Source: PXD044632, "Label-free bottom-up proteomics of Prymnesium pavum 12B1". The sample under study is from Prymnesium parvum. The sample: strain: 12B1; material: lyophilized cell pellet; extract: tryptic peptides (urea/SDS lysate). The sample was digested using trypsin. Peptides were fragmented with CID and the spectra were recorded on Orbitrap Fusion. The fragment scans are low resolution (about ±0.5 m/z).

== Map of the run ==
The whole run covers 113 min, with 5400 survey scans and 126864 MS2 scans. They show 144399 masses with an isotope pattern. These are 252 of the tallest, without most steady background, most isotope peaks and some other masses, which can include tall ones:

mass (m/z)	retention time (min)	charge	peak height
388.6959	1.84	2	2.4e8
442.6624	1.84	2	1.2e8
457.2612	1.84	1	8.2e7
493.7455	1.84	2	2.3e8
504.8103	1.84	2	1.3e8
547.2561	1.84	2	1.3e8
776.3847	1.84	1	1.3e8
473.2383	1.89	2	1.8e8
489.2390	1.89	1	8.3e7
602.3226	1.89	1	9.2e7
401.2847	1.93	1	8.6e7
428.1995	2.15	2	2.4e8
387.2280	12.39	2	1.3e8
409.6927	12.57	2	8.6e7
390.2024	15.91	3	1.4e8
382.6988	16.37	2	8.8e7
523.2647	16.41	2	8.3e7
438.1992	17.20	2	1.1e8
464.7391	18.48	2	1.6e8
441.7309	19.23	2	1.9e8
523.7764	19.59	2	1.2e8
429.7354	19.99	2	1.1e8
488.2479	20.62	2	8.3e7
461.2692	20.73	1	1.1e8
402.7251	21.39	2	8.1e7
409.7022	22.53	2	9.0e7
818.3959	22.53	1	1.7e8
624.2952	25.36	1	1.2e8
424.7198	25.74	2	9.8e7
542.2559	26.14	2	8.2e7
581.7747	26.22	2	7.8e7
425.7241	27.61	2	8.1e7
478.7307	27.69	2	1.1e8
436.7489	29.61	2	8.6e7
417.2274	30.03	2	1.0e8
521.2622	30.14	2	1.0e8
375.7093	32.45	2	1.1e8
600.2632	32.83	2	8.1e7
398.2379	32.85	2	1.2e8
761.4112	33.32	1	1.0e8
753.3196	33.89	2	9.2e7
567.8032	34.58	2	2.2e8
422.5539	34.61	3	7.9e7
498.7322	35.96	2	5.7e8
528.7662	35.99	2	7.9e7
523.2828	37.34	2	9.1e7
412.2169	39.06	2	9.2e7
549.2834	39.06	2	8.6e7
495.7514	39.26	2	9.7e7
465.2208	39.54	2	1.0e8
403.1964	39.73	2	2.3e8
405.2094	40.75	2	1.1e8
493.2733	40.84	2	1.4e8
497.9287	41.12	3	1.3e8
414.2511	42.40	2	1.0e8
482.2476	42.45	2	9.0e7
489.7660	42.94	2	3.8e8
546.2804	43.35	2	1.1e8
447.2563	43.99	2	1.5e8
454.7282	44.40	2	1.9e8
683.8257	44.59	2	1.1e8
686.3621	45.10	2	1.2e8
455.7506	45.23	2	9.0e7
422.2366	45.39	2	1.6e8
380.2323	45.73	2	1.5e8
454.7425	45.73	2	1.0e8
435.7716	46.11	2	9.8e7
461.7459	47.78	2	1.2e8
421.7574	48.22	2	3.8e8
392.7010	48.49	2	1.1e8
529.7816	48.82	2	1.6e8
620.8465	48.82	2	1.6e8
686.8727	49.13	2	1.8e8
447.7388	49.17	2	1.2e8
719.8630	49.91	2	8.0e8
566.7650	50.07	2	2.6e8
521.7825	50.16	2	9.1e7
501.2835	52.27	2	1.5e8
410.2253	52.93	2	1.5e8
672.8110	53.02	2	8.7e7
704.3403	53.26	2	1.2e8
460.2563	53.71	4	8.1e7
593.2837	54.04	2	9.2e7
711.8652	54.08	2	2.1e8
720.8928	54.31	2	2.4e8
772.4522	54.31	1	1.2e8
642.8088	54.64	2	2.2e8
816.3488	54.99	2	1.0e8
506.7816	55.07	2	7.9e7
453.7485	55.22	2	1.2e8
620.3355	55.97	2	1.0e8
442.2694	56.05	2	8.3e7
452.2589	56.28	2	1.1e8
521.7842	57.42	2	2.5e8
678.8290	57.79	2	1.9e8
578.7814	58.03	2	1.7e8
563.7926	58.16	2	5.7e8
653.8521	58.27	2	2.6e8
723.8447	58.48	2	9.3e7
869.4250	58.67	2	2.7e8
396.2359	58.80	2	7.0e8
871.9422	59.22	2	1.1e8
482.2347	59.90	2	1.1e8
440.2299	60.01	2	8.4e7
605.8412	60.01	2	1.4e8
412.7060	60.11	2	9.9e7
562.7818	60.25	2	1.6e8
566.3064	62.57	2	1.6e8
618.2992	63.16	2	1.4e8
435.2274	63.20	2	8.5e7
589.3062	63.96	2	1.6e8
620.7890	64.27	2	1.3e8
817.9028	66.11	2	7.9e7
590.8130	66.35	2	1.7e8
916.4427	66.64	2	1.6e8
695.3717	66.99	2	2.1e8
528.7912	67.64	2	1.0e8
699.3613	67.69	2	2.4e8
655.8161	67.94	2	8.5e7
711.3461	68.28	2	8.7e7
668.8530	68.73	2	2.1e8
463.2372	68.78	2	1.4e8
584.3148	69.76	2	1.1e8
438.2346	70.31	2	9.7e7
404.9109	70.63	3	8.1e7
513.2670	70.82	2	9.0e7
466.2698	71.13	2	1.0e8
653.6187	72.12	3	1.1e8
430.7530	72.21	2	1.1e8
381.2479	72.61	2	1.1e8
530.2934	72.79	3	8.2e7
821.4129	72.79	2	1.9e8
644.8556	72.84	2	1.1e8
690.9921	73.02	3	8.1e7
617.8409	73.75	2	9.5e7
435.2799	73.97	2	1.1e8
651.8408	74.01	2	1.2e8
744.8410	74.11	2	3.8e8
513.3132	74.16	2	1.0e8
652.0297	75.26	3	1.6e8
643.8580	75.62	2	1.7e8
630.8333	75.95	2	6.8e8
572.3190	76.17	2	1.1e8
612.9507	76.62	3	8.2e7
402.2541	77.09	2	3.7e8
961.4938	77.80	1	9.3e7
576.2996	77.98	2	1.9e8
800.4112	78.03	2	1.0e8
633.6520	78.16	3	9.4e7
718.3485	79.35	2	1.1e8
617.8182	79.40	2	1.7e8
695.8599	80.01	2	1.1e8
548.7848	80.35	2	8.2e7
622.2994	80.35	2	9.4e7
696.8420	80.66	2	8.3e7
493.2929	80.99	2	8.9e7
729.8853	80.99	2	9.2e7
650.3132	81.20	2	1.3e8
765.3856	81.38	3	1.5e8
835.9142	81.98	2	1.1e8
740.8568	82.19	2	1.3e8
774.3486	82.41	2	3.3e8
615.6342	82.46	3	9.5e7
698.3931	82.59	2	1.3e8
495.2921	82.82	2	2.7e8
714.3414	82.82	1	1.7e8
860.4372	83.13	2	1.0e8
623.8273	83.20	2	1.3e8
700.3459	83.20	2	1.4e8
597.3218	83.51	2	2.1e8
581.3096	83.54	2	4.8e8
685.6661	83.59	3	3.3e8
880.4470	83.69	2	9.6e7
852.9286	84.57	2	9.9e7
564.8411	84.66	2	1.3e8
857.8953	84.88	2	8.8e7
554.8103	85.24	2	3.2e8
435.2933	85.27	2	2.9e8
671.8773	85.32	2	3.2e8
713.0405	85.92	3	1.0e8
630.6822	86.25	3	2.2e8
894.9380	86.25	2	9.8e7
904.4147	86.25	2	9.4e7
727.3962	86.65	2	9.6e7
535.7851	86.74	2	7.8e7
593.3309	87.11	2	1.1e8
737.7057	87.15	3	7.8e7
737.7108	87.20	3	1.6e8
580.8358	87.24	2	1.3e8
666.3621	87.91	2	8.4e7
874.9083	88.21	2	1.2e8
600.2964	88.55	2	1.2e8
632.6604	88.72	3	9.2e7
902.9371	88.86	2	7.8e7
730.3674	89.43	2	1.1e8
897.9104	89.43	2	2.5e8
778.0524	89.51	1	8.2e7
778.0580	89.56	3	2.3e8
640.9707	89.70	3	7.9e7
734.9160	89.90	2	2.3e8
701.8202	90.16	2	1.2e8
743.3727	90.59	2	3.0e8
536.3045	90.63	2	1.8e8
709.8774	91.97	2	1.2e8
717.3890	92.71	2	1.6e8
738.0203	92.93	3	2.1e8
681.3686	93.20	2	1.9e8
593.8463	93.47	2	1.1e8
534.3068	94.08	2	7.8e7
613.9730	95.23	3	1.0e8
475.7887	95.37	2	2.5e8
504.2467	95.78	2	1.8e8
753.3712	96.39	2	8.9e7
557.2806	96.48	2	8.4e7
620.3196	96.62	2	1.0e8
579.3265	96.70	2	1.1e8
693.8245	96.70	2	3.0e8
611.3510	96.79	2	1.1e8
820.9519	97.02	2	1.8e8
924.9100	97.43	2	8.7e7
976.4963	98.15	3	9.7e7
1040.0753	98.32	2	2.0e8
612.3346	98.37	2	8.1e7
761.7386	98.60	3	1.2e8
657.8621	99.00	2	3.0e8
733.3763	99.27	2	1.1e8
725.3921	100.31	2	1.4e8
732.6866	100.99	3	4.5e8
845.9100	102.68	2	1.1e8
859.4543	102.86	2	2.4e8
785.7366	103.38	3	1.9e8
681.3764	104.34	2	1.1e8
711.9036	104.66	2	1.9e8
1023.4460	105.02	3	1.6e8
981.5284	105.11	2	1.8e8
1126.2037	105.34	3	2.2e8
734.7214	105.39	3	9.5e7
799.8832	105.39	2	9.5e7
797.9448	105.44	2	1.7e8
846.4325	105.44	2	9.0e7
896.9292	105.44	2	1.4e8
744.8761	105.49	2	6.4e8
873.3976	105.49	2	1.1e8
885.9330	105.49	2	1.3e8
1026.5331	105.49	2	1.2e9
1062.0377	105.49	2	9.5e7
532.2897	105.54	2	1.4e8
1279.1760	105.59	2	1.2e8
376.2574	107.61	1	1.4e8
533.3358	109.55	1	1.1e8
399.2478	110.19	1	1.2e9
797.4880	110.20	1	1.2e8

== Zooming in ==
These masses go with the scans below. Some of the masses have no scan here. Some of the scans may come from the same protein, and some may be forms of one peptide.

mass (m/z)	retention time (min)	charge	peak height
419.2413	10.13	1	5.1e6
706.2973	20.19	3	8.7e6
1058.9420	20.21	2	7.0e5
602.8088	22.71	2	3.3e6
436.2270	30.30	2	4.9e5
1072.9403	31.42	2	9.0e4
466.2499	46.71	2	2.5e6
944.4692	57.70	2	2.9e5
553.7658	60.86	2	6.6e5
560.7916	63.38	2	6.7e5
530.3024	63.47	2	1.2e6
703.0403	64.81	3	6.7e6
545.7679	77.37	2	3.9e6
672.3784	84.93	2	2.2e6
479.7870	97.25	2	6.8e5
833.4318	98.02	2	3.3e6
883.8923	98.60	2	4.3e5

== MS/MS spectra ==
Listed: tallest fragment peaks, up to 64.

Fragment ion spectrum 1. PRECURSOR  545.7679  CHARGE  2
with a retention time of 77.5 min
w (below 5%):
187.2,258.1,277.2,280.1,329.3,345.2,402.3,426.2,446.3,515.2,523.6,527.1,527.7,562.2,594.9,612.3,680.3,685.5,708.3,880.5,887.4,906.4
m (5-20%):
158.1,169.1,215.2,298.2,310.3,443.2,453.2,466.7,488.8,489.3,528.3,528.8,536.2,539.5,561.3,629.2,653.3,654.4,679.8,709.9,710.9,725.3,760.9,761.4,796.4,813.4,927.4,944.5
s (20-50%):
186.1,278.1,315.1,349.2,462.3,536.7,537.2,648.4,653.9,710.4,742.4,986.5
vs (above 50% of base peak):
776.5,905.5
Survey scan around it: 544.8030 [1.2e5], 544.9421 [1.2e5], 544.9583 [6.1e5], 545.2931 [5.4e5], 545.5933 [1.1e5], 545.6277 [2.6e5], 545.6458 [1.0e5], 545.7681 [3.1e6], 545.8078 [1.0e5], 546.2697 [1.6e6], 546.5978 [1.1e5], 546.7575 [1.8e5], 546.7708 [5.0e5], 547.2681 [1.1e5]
What each peak is:
y2 278.1
y3 349.2
y4 462.3
y5 648.4
y6 776.5
y7 905.5
y7++ 453.2
y8++ 488.8
b2 186.1
b3 315.1
b4 443.2
b5 629.2
b6 742.4
b7 813.4
b8 944.5
y7-H2O 887.4
b2-NH3 169.1
b3-NH3 298.2
b4-NH3 426.2
b5-NH3 612.3
b6-NH3 725.3
b7-NH3 796.4
b8-NH3 927.4
a2 158.1
prec-H2O++ 536.7
y7 iso1 906.4
Candidates:
  NAEQWLAMK	confident

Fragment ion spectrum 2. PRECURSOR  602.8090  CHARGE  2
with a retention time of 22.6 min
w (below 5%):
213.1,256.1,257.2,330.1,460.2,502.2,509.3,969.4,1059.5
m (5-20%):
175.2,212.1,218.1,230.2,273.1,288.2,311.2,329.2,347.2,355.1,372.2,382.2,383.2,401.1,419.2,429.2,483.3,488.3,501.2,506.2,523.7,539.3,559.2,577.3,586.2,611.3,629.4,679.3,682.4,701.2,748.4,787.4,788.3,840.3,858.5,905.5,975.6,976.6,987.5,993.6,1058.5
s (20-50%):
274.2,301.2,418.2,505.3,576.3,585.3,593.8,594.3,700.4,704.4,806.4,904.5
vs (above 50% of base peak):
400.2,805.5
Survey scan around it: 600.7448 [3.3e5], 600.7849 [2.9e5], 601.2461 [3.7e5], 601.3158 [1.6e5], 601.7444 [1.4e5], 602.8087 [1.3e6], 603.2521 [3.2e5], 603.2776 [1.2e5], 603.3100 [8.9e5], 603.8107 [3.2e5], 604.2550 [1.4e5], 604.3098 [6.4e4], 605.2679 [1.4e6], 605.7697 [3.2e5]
What each peak is:
y2 218.1
y3 347.2
y4 418.2
y5 505.3
y6 576.3
y7 704.4
y8 805.5
y9 904.5
y10 975.6
y11++ 523.7
b3 230.2
b4 301.2
b5 400.2
b6 501.2
b7 629.4
b8 700.4
b9 787.4
b10 858.5
b11 987.5
b12 1058.5
y3-H2O 329.2
b3-H2O 212.1
b5-H2O 382.2
b6-H2O 483.3
b7-H2O 611.3
b8-H2O 682.4
b11-H2O 969.4
a4 273.1
a5 372.2
y5-NH3 or y10++ 488.3
prec-H2O++ 593.8
b5 iso1 401.1
y4 iso1 419.2
b6 iso1 502.2
y5 iso1 506.2
y6 iso1 577.3
b8 iso1 701.2
y8 iso1 806.4
y9 iso1 905.5
y10 iso1 976.6
b12 iso1 1059.5
Candidates:
  ASAAVTQASAEAK	confident

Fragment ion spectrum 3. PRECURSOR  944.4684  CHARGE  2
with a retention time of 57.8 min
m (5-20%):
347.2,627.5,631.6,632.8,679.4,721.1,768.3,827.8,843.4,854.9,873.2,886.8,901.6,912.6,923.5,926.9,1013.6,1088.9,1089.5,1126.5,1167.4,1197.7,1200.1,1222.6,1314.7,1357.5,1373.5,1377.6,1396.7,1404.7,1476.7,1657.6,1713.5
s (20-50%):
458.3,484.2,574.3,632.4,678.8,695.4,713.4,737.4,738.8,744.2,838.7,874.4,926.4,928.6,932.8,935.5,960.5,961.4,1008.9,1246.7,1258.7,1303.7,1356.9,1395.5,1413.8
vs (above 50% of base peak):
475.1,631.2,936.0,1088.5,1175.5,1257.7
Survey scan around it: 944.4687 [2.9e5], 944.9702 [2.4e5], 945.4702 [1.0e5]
What each peak is:
y3 347.2
y4 475.1
y5 574.3
y6 631.2
y7 744.2
y8 873.2
y9 960.5
y10 1088.5
y11 1175.5
y12 1246.7
y13 1303.7
y14 1404.7
y17++ 838.7
b5 484.2
b8 713.4
b10 928.6
b13 1257.7
b14 1314.7
b15 1413.8
y4-NH3 458.3
b8-H2O 695.4
b12-H2O 1126.5
prec-H2O++ 935.5
b13 iso1 1258.7
Candidates:
  IVEAATGASQSELGVQDGR	confident

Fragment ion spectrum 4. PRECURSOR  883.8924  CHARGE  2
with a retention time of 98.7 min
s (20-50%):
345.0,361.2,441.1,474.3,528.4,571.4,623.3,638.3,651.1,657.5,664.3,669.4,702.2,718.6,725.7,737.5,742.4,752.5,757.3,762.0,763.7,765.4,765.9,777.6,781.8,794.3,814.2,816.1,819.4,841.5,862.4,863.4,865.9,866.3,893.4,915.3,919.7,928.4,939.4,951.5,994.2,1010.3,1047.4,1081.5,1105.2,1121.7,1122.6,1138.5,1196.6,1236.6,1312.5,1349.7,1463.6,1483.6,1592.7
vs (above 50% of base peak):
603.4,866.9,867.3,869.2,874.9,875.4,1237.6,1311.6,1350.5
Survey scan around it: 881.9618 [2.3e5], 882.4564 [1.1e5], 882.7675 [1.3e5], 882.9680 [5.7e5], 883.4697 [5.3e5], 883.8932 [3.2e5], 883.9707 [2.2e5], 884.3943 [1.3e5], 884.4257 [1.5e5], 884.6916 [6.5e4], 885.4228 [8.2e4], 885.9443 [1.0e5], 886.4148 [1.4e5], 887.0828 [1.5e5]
What each peak is:
y2 361.2
y3 474.3
y4 603.4
y7 1010.3
y8 1081.5
y9 1196.6
y10 1311.6
y12++ 777.6
b5 571.4
b7 757.3
b13 1592.7
prec-H2O++ 874.9
y10 iso1 1312.5
Candidates:
  VNELDDAEYDELWR	confident

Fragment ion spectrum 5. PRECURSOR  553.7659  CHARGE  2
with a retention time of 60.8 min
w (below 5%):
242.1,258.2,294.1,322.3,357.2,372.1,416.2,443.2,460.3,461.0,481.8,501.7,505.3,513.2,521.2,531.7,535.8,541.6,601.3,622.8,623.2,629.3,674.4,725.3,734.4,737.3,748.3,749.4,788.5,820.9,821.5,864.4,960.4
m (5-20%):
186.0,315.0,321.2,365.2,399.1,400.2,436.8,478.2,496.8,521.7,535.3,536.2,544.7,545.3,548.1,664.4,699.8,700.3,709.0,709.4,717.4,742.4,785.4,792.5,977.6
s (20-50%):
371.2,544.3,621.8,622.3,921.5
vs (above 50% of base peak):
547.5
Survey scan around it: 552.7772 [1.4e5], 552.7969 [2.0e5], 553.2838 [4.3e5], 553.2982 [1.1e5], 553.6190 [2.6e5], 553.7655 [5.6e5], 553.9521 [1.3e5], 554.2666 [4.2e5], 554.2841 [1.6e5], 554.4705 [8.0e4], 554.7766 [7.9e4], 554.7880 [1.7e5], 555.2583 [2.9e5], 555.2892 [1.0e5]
Relative to scan 1, the neutral mass is about 16.00 Da heavier. Recurring here: that scan's b2, b4, b5 and b6. Shifted by that mass: scan 1's b8 to 960.4, y2 to 294.1, y3 to 365.2, y4 to 478.2, y5 to 664.4.
What each peak is:
y2 294.1
y3 365.2
y4 478.2
y5 664.4
y6 792.5
y7 921.5
y8++ 496.8
b2 186.0
b4 443.2
b5 629.3
b6 742.4
b8 960.4
y4-H2O 460.3
b6-NH3 725.3
a5 601.3
a7 785.4
prec-H2O++ 544.7
Candidates:
  NAEQWLAM(+15.99)K	confident

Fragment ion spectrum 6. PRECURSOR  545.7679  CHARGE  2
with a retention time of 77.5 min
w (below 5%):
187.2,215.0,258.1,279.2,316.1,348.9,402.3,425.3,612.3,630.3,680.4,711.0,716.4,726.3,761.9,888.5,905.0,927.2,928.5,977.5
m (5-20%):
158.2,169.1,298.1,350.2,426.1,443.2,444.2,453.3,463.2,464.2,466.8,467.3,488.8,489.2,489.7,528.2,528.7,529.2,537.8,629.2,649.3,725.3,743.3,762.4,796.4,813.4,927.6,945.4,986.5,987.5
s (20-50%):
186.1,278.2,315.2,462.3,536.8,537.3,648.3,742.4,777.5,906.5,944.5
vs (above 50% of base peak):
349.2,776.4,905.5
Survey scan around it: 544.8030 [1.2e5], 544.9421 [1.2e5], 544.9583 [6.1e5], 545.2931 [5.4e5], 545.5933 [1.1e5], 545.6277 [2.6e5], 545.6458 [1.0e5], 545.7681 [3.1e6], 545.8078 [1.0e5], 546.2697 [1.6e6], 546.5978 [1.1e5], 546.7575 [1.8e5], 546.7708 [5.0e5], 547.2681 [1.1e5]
The same precursor as scan 1 and at about the same time. The peaks in common include scan 1's y2, y3, y4, y5, y6, y7, y7++ and y8++.
What each peak is:
y2 278.2
y3 349.2
y4 462.3
y5 648.3
y6 776.4
y7 905.5
y7++ 453.3
y8++ 488.8
b2 186.1
b3 315.2
b4 443.2
b5 629.2
b6 742.4
b7 813.4
b8 944.5
y7-NH3 888.5
b2-NH3 169.1
b3-NH3 298.1
b4-H2O 425.3
b5-NH3 612.3
b6-NH3 725.3
b7-NH3 796.4
a2 158.2
prec-H2O++ 537.3
y3 iso1 350.2
b4 iso1 444.2
y4 iso1 463.2
b5 iso1 630.3
y5 iso1 649.3
b6-NH3 iso1 726.3
b6 iso1 743.3
y6 iso1 777.5
y7 iso1 906.5
b8 iso1 945.4
Candidates:
  NAEQWLAMK	confident

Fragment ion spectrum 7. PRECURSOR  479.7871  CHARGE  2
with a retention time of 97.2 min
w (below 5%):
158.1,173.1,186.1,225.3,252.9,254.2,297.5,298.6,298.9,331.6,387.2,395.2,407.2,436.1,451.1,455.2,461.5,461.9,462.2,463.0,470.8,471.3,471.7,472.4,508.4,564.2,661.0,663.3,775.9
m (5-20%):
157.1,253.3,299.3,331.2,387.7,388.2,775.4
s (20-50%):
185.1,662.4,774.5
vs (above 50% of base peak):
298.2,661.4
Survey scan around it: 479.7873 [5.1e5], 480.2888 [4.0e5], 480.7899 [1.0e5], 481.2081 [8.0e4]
What each peak is:
y3 451.1
y5 661.4
y5++ 331.2
y6 774.5
y6++ 387.7
b2 185.1
b3 298.2
a2 or y1-H2O 157.1
y5 iso1 662.4
y6 iso1 775.4
Candidates:
  ALLPLFER	confident

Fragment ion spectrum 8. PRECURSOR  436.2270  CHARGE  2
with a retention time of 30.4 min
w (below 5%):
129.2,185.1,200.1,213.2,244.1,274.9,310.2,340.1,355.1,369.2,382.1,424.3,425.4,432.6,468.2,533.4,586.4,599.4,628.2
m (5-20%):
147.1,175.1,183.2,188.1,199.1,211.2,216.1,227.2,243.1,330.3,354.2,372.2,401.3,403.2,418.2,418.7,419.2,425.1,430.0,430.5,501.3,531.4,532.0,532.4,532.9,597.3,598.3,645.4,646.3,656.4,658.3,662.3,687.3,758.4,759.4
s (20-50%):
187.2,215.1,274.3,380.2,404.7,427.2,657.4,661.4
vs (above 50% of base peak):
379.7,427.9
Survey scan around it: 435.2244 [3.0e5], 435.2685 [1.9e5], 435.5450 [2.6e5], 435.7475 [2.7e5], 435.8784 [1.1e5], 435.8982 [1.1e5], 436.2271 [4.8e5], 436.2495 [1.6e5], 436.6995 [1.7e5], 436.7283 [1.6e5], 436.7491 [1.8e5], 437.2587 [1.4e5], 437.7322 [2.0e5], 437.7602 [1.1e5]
What each peak is:
y1 175.1
y2 274.3
y3 403.2
y4 532.4
y5 661.4
y6 758.4
y6++ 379.7
b2 211.2
b3 340.1
b5 598.3
a2 183.2
prec-H2O++ 427.2
b5 iso1 599.4
y5 iso1 662.3
y6 iso1 759.4
Candidates:
  LPEEEVR	confident

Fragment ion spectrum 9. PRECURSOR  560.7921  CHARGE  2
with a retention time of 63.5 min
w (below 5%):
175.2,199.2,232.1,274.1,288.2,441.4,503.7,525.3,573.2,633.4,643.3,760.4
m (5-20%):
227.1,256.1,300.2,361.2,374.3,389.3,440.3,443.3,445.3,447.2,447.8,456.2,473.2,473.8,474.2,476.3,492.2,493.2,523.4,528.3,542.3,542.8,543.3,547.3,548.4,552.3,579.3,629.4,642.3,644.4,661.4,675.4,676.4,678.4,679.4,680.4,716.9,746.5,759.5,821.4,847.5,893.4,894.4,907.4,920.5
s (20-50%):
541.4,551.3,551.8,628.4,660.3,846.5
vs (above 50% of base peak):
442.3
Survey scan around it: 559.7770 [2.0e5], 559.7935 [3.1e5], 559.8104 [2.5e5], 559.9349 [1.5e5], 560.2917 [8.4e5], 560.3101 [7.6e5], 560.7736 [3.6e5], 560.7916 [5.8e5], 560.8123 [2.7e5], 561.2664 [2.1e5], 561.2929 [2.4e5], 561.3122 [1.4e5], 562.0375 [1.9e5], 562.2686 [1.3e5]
What each peak is: nothing assigned
Candidates: none found

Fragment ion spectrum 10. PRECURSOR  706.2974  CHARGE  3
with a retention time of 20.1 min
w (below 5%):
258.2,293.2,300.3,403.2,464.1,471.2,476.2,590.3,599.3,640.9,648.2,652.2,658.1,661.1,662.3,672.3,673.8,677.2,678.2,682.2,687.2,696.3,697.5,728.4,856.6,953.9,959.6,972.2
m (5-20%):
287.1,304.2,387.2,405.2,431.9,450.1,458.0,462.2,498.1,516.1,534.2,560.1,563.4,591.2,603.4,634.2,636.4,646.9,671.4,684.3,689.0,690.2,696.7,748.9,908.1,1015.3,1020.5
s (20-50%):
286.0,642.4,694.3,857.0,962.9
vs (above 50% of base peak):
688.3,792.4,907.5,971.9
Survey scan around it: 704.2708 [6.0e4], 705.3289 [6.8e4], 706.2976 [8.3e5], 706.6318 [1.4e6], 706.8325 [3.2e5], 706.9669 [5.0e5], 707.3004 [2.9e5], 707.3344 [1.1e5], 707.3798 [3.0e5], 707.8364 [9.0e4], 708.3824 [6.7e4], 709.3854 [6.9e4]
What each peak is:
y4 476.2
y10++ 590.3
y11++ 640.9
y13++ 748.9
y14++ 792.4
y15++ 857.0
y16++ 907.5
y17++ 971.9
y18++ 1015.3
b3 304.2
b4 405.2
b5 534.2
y2-H2O 258.2
y17-H2O++ 962.9
b3-H2O 286.0
b4-H2O 387.2
b5-H2O 516.1
Candidates:
  SSETESSETTETEDKEAEK	confident

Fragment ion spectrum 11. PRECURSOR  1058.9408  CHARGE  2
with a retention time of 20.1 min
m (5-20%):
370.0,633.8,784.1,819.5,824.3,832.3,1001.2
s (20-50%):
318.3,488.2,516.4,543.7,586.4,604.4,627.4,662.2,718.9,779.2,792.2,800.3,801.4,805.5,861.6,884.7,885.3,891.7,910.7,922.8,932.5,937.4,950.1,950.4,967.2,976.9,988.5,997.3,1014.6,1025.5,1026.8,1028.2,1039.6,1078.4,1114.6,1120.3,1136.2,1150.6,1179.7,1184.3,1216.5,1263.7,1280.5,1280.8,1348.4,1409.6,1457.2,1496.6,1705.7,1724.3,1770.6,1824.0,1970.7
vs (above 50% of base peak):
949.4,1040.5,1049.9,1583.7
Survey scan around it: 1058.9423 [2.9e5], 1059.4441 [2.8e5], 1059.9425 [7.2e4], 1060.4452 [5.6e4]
What each peak is:
y5 604.4
y8 949.4
y9 1078.4
y10 1179.7
y11 1280.5
y12 1409.6
y13 1496.6
y14 1583.7
y14++ 792.2
b10 1039.6
b16 1770.6
b18 1970.7
y5-H2O 586.4
b8-H2O 819.5
prec-H2O++ 1049.9
Candidates:
  SSETESSETTETEDKEAEK	confident

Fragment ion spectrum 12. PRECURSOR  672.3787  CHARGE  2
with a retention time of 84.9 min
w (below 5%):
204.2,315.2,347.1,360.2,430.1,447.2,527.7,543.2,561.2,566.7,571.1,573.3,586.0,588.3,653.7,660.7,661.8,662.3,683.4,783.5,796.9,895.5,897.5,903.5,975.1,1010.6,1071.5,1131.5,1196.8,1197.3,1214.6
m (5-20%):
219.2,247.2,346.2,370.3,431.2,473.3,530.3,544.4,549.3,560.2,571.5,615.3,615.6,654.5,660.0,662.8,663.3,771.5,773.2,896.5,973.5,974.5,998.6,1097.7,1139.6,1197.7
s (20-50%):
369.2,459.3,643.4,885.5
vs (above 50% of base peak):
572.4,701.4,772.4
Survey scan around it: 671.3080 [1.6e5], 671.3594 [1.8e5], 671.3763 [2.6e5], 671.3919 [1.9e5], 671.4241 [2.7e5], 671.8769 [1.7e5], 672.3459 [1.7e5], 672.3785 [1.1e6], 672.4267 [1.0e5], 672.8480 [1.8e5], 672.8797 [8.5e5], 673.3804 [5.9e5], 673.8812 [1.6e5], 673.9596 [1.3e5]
What each peak is:
y6 701.4
y7 772.4
y8 885.5
y9 998.6
y10 1097.7
y11 1196.8
b2 247.2
b3 346.2
b4 459.3
b5 572.4
b6 643.4
b11 1197.7
y6-H2O 683.4
a2 219.2
a4 431.2
a5 544.4
prec-H2O++ 663.3
b5 iso1 573.3
Candidates:
  FVVLLAPQEAEK	confident

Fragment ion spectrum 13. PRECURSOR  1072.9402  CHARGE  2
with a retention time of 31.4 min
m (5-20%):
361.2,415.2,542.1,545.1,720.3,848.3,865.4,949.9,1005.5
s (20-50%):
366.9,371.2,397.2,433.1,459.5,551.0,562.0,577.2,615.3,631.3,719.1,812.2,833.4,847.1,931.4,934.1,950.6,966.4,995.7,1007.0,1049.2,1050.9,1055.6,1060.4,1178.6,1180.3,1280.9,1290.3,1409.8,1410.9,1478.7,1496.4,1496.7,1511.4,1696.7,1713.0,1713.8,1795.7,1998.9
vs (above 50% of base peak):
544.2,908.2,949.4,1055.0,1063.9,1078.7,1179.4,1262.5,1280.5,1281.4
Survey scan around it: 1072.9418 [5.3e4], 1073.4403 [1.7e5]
Relative to scan 11, this peptide measures about 28.00 Da heavier. Shared peaks include scan 11's y8, y9, y10, y11, y12 and y13. Moved by the same mass: scan 11's b18 to 1998.9.
What each peak is:
y7 848.3
y8 949.4
y9 1078.7
y10 1179.4
y11 1280.5
y12 1409.8
y13 1496.7
y15 1713.0
b4 433.1
b5 562.0
b8 865.4
b9 966.4
b18 1998.9
y13-H2O 1478.7
b4-H2O 415.2
b5-H2O 544.2
b6-H2O 631.3
prec-H2O++ 1063.9
b5-H2O iso1 545.1
y10 iso1 1180.3
y12 iso1 1410.9
y15 iso1 1713.8
Candidates:
  (+27.99)-SSETESSETTETEDKEAEK	fairly confident

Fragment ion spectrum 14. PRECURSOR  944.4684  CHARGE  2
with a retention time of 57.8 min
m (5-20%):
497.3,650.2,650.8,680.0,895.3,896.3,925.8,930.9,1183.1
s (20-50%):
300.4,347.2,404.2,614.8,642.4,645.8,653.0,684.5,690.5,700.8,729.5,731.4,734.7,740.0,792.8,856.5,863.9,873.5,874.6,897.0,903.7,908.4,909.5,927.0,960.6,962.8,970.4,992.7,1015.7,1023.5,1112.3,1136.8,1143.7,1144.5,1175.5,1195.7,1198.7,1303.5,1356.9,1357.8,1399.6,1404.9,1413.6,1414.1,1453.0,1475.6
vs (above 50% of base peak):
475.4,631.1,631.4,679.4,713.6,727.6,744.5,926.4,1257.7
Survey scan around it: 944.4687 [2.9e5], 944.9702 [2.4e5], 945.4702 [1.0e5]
Same precursor as scan 3 and at about the same time. Shared peaks include scan 3's y4, y6, y7, y8, y9, y11, y13 and y14.
What each peak is:
y3 347.2
y4 475.4
y6 631.1
y7 744.5
y8 873.5
y9 960.6
y11 1175.5
y13 1303.5
y14 1404.9
y15 1475.6
b7 642.4
b8 713.6
b11 1015.7
b12 1144.5
b13 1257.7
b15 1413.6
y8-NH3 856.5
Candidates:
  IVEAATGASQSELGVQDGR	confident

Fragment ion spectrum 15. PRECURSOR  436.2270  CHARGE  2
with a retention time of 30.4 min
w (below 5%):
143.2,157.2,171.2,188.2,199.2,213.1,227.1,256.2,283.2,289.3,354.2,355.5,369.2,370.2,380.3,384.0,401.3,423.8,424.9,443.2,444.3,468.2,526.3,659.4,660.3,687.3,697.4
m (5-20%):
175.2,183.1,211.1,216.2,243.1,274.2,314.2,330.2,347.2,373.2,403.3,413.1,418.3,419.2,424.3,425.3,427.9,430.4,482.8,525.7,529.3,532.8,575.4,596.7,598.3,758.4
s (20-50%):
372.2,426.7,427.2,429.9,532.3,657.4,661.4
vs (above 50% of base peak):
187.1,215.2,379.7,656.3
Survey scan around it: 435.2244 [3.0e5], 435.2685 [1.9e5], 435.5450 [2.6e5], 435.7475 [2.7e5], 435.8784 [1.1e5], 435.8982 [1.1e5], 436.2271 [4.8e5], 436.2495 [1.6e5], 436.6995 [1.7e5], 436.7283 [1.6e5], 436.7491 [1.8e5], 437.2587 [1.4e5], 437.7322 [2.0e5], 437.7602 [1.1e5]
Same precursor as scan 8 and at about the same time. Shared peaks include that scan's b5, y1, y2, y3, y4, y5, y6 and y6++.
What each peak is:
y1 175.2
y2 274.2
y3 403.3
y4 532.3
y5 661.4
y6 758.4
y6++ 379.7
b2 211.1
b5 598.3
b6 697.4
y1-H2O 157.2
a2 183.1
prec-H2O++ 427.2
Candidates:
  LPEEEVR	confident

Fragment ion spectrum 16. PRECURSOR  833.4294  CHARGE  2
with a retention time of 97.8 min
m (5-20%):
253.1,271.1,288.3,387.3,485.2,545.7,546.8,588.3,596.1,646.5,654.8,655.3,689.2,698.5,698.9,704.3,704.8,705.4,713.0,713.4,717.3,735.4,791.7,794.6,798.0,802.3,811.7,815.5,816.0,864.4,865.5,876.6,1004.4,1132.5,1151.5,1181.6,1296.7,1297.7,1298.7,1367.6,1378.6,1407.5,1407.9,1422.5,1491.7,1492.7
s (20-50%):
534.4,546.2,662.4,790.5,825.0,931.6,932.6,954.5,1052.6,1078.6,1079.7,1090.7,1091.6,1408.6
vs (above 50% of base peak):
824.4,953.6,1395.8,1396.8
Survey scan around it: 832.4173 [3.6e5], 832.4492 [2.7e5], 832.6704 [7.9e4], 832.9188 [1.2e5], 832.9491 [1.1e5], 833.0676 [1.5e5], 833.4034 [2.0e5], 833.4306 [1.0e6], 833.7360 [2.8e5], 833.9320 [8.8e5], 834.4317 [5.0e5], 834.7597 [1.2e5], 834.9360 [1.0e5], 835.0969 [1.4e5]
What each peak is:
y2 288.3
y3 387.3
y4 534.4
y5 662.4
y6 790.5
y7 953.6
y8 1052.6
y9 1181.6
y10 1296.7
y11 1367.6
b5 485.2
b7 713.4
b9 1004.4
b10 1132.5
b12 1378.6
b13 1491.7
b6-H2O 596.1
a3 or y2-NH3 271.1
prec-H2O++ 824.4
y6 iso1 791.7
y7 iso1 954.5
y10 iso1 1297.7
b13 iso1 1492.7
Candidates:
  LGQADEVYQQFVLR	confident

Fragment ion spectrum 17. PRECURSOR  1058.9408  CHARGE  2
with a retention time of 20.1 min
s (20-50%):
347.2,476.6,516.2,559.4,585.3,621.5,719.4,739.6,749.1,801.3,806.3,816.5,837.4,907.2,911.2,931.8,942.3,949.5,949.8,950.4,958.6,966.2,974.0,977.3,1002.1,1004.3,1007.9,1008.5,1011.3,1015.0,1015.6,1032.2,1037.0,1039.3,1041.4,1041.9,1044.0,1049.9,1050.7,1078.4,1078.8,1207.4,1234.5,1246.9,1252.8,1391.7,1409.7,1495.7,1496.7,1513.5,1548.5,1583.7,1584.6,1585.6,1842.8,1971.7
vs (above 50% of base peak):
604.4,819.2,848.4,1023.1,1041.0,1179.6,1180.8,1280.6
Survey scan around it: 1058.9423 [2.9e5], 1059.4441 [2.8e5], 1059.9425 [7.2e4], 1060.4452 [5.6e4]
Same precursor as scan 11 and at about the same time. The peaks in common include scan 11's y5, y8, y9, y10, y11, y12, y13 and y14.
What each peak is:
y3 347.2
y5 604.4
y6 719.4
y7 848.4
y8 949.5
y9 1078.4
y10 1179.6
y11 1280.6
y12 1409.7
y13 1496.7
y13++ 749.1
y14 1583.7
y18++ 1015.6
b8 837.4
b10 1039.3
b14 1513.5
y12-H2O 1391.7
b5-H2O 516.2
b8-H2O 819.2
prec-H2O++ 1049.9
y14 iso1 1584.6
Candidates:
  SSETESSETTETEDKEAEK	confident

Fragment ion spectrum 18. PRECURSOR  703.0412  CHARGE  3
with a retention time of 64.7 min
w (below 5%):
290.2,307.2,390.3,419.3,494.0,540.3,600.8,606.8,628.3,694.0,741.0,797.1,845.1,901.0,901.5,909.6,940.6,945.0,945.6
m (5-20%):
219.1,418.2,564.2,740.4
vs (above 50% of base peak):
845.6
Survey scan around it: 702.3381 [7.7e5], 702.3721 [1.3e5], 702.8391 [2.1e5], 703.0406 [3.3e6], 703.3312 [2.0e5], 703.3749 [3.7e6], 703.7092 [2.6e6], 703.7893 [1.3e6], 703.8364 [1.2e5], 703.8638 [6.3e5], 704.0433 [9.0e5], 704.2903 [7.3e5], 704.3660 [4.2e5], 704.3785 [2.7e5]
What each peak is:
y9 940.6
y14++ 740.4
y16++ 845.6
y16+++ 564.2
y17++ 909.6
y17+++ 606.8
y18++ 945.0
b2 219.1
b3 290.2
b4 418.2
b6 628.3
b4 iso1 419.3
Candidates:
  FAAQPIPENAKPGLNPEVSK	fairly confident

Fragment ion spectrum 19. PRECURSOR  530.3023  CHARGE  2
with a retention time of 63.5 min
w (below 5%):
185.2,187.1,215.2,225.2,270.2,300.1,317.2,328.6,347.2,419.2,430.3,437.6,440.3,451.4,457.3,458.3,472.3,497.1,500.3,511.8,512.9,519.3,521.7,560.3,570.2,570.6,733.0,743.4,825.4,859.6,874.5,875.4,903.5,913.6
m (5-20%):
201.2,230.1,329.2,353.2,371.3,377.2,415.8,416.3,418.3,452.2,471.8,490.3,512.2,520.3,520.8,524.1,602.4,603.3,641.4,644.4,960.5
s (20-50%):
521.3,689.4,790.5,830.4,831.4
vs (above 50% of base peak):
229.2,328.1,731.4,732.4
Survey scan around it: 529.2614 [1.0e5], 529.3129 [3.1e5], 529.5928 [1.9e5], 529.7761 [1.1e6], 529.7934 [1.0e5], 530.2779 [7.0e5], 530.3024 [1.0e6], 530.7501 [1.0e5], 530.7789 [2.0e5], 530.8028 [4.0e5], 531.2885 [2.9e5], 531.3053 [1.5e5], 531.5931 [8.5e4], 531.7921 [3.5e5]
What each peak is:
y3 317.2
y4 416.3
y6 602.4
y7 689.4
y8 790.5
y9 903.5
y10 960.5
b3 270.2
b4 371.3
b5 458.3
b7 644.4
b8 743.4
b10 913.6
b4-H2O 353.2
b5-H2O 440.3
a5 430.3
prec-H2O++ 521.3
Candidates:
  VGLTSADVGIK	tentative
  VGITSADVGIK	tentative

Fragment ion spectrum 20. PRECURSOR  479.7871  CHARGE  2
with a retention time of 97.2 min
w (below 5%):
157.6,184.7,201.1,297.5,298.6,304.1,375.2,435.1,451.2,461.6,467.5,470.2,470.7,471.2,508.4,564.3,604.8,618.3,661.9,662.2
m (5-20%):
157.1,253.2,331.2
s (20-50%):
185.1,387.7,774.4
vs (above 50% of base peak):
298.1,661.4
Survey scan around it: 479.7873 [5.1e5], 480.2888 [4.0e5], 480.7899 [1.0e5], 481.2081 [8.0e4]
Same precursor as scan 7 and at about the same time. The peaks in common include that scan's b2, b3, y3, y5, y5++, y6 and y6++.
What each peak is:
y2 304.1
y3 451.2
y5 661.4
y5++ 331.2
y6 774.4
y6++ 387.7
b2 185.1
b3 298.1
a2 or y1-H2O 157.1
prec-H2O++ 470.7
Candidates:
  ALLPLFER	confident

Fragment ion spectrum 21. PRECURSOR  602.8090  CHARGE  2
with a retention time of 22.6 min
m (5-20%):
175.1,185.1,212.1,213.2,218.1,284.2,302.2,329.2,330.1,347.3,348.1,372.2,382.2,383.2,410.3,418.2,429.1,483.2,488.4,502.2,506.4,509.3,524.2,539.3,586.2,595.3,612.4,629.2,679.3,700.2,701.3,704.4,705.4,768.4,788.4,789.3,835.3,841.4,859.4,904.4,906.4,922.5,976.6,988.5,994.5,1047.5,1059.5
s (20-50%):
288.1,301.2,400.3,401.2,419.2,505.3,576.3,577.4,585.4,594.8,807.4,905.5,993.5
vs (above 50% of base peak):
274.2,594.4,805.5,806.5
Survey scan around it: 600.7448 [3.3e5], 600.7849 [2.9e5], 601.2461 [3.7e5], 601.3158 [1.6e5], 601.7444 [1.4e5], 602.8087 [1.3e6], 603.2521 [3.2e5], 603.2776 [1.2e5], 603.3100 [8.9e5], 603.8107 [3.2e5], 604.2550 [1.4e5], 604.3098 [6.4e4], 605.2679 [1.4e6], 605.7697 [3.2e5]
The same precursor as scan 2 and at about the same time. The peaks in common include that scan's y2, y3, y4, y5, y6, y7, y8 and y9.
What each peak is:
y2 218.1
y3 347.3
y4 418.2
y5 505.3
y6 576.3
y7 704.4
y8 805.5
y9 904.4
b4 301.2
b5 400.3
b7 629.2
b8 700.2
y3-H2O 329.2
y8-NH3 788.4
b3-H2O 212.1
b5-H2O 382.2
b6-H2O 483.2
b7-NH3 612.4
b10-NH3 841.4
a5 372.2
y5 iso1 506.4
y8-NH3 iso1 789.3
Candidates:
  ASAAVTQASAEAK	confident

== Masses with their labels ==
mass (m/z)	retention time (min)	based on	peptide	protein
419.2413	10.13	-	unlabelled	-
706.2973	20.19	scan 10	SSETESSETTETEDKEAEK	Proteasome activator PA28 C-terminal domain-containing protein (A0AB34IMN9)
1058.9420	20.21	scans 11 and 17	SSETESSETTETEDKEAEK	Proteasome activator PA28 C-terminal domain-containing protein (A0AB34IMN9)
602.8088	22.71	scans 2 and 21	ASAAVTQASAEAK	histidine--tRNA ligase (A0AB34JIT4)
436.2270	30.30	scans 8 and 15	LPEEEVR	histidine--tRNA ligase (A0AB34JIT4)
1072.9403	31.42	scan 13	(+27.99)-SSETESSETTETEDKEAEK	Proteasome activator PA28 C-terminal domain-containing protein (A0AB34IMN9)
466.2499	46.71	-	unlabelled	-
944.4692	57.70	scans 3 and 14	IVEAATGASQSELGVQDGR	HIT domain-containing protein (A0AB34ITG2)
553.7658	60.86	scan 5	NAEQWLAM(+15.99)K	Proteasome activator PA28 C-terminal domain-containing protein (A0AB34IMN9)
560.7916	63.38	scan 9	unlabelled	-
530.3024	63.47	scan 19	VGLTSADVGIK (I or L uncertain)	histidine--tRNA ligase (A0AB34JIT4)
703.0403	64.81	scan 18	FAAQPIPENAKPGLNPEVSK	Proteasome activator PA28 C-terminal domain-containing protein (A0AB34IMN9)
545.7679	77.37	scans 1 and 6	NAEQWLAMK	Proteasome activator PA28 C-terminal domain-containing protein (A0AB34IMN9)
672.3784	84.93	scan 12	FVVLLAPQEAEK	histidine--tRNA ligase (A0AB34JIT4)
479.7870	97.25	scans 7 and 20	ALLPLFER	Selenoprotein O (A0AB34KAA7)
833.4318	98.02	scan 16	LGQADEVYQQFVLR	NAD-dependent epimerase/dehydratase domain-containing protein (A0AB34IRJ8)
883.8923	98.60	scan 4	VNELDDAEYDELWR	HIT domain-containing protein (A0AB34ITG2)

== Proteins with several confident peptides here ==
- Scans 1, 5, 6, 10, 11, 13, 17 and 18: 3 peptides of Proteasome activator PA28 C-terminal domain-containing protein (AB1Y20_011369, A0AB34IMN9). These scans cover residues 45-64, 82-90 and 145-163 of its 249 residues.
- Scans 2, 8, 12, 15, 19 and 21: 4 peptides of histidine--tRNA ligase (AB1Y20_022429, A0AB34JIT4). These scans cover residues 42-54, 213-223, 257-263 and 451-462 of its 492 residues.
- Scans 3, 4 and 14: 2 peptides of HIT domain-containing protein (AB1Y20_007892, A0AB34ITG2). These scans cover residues 79-92 and 272-290 of its 306 residues.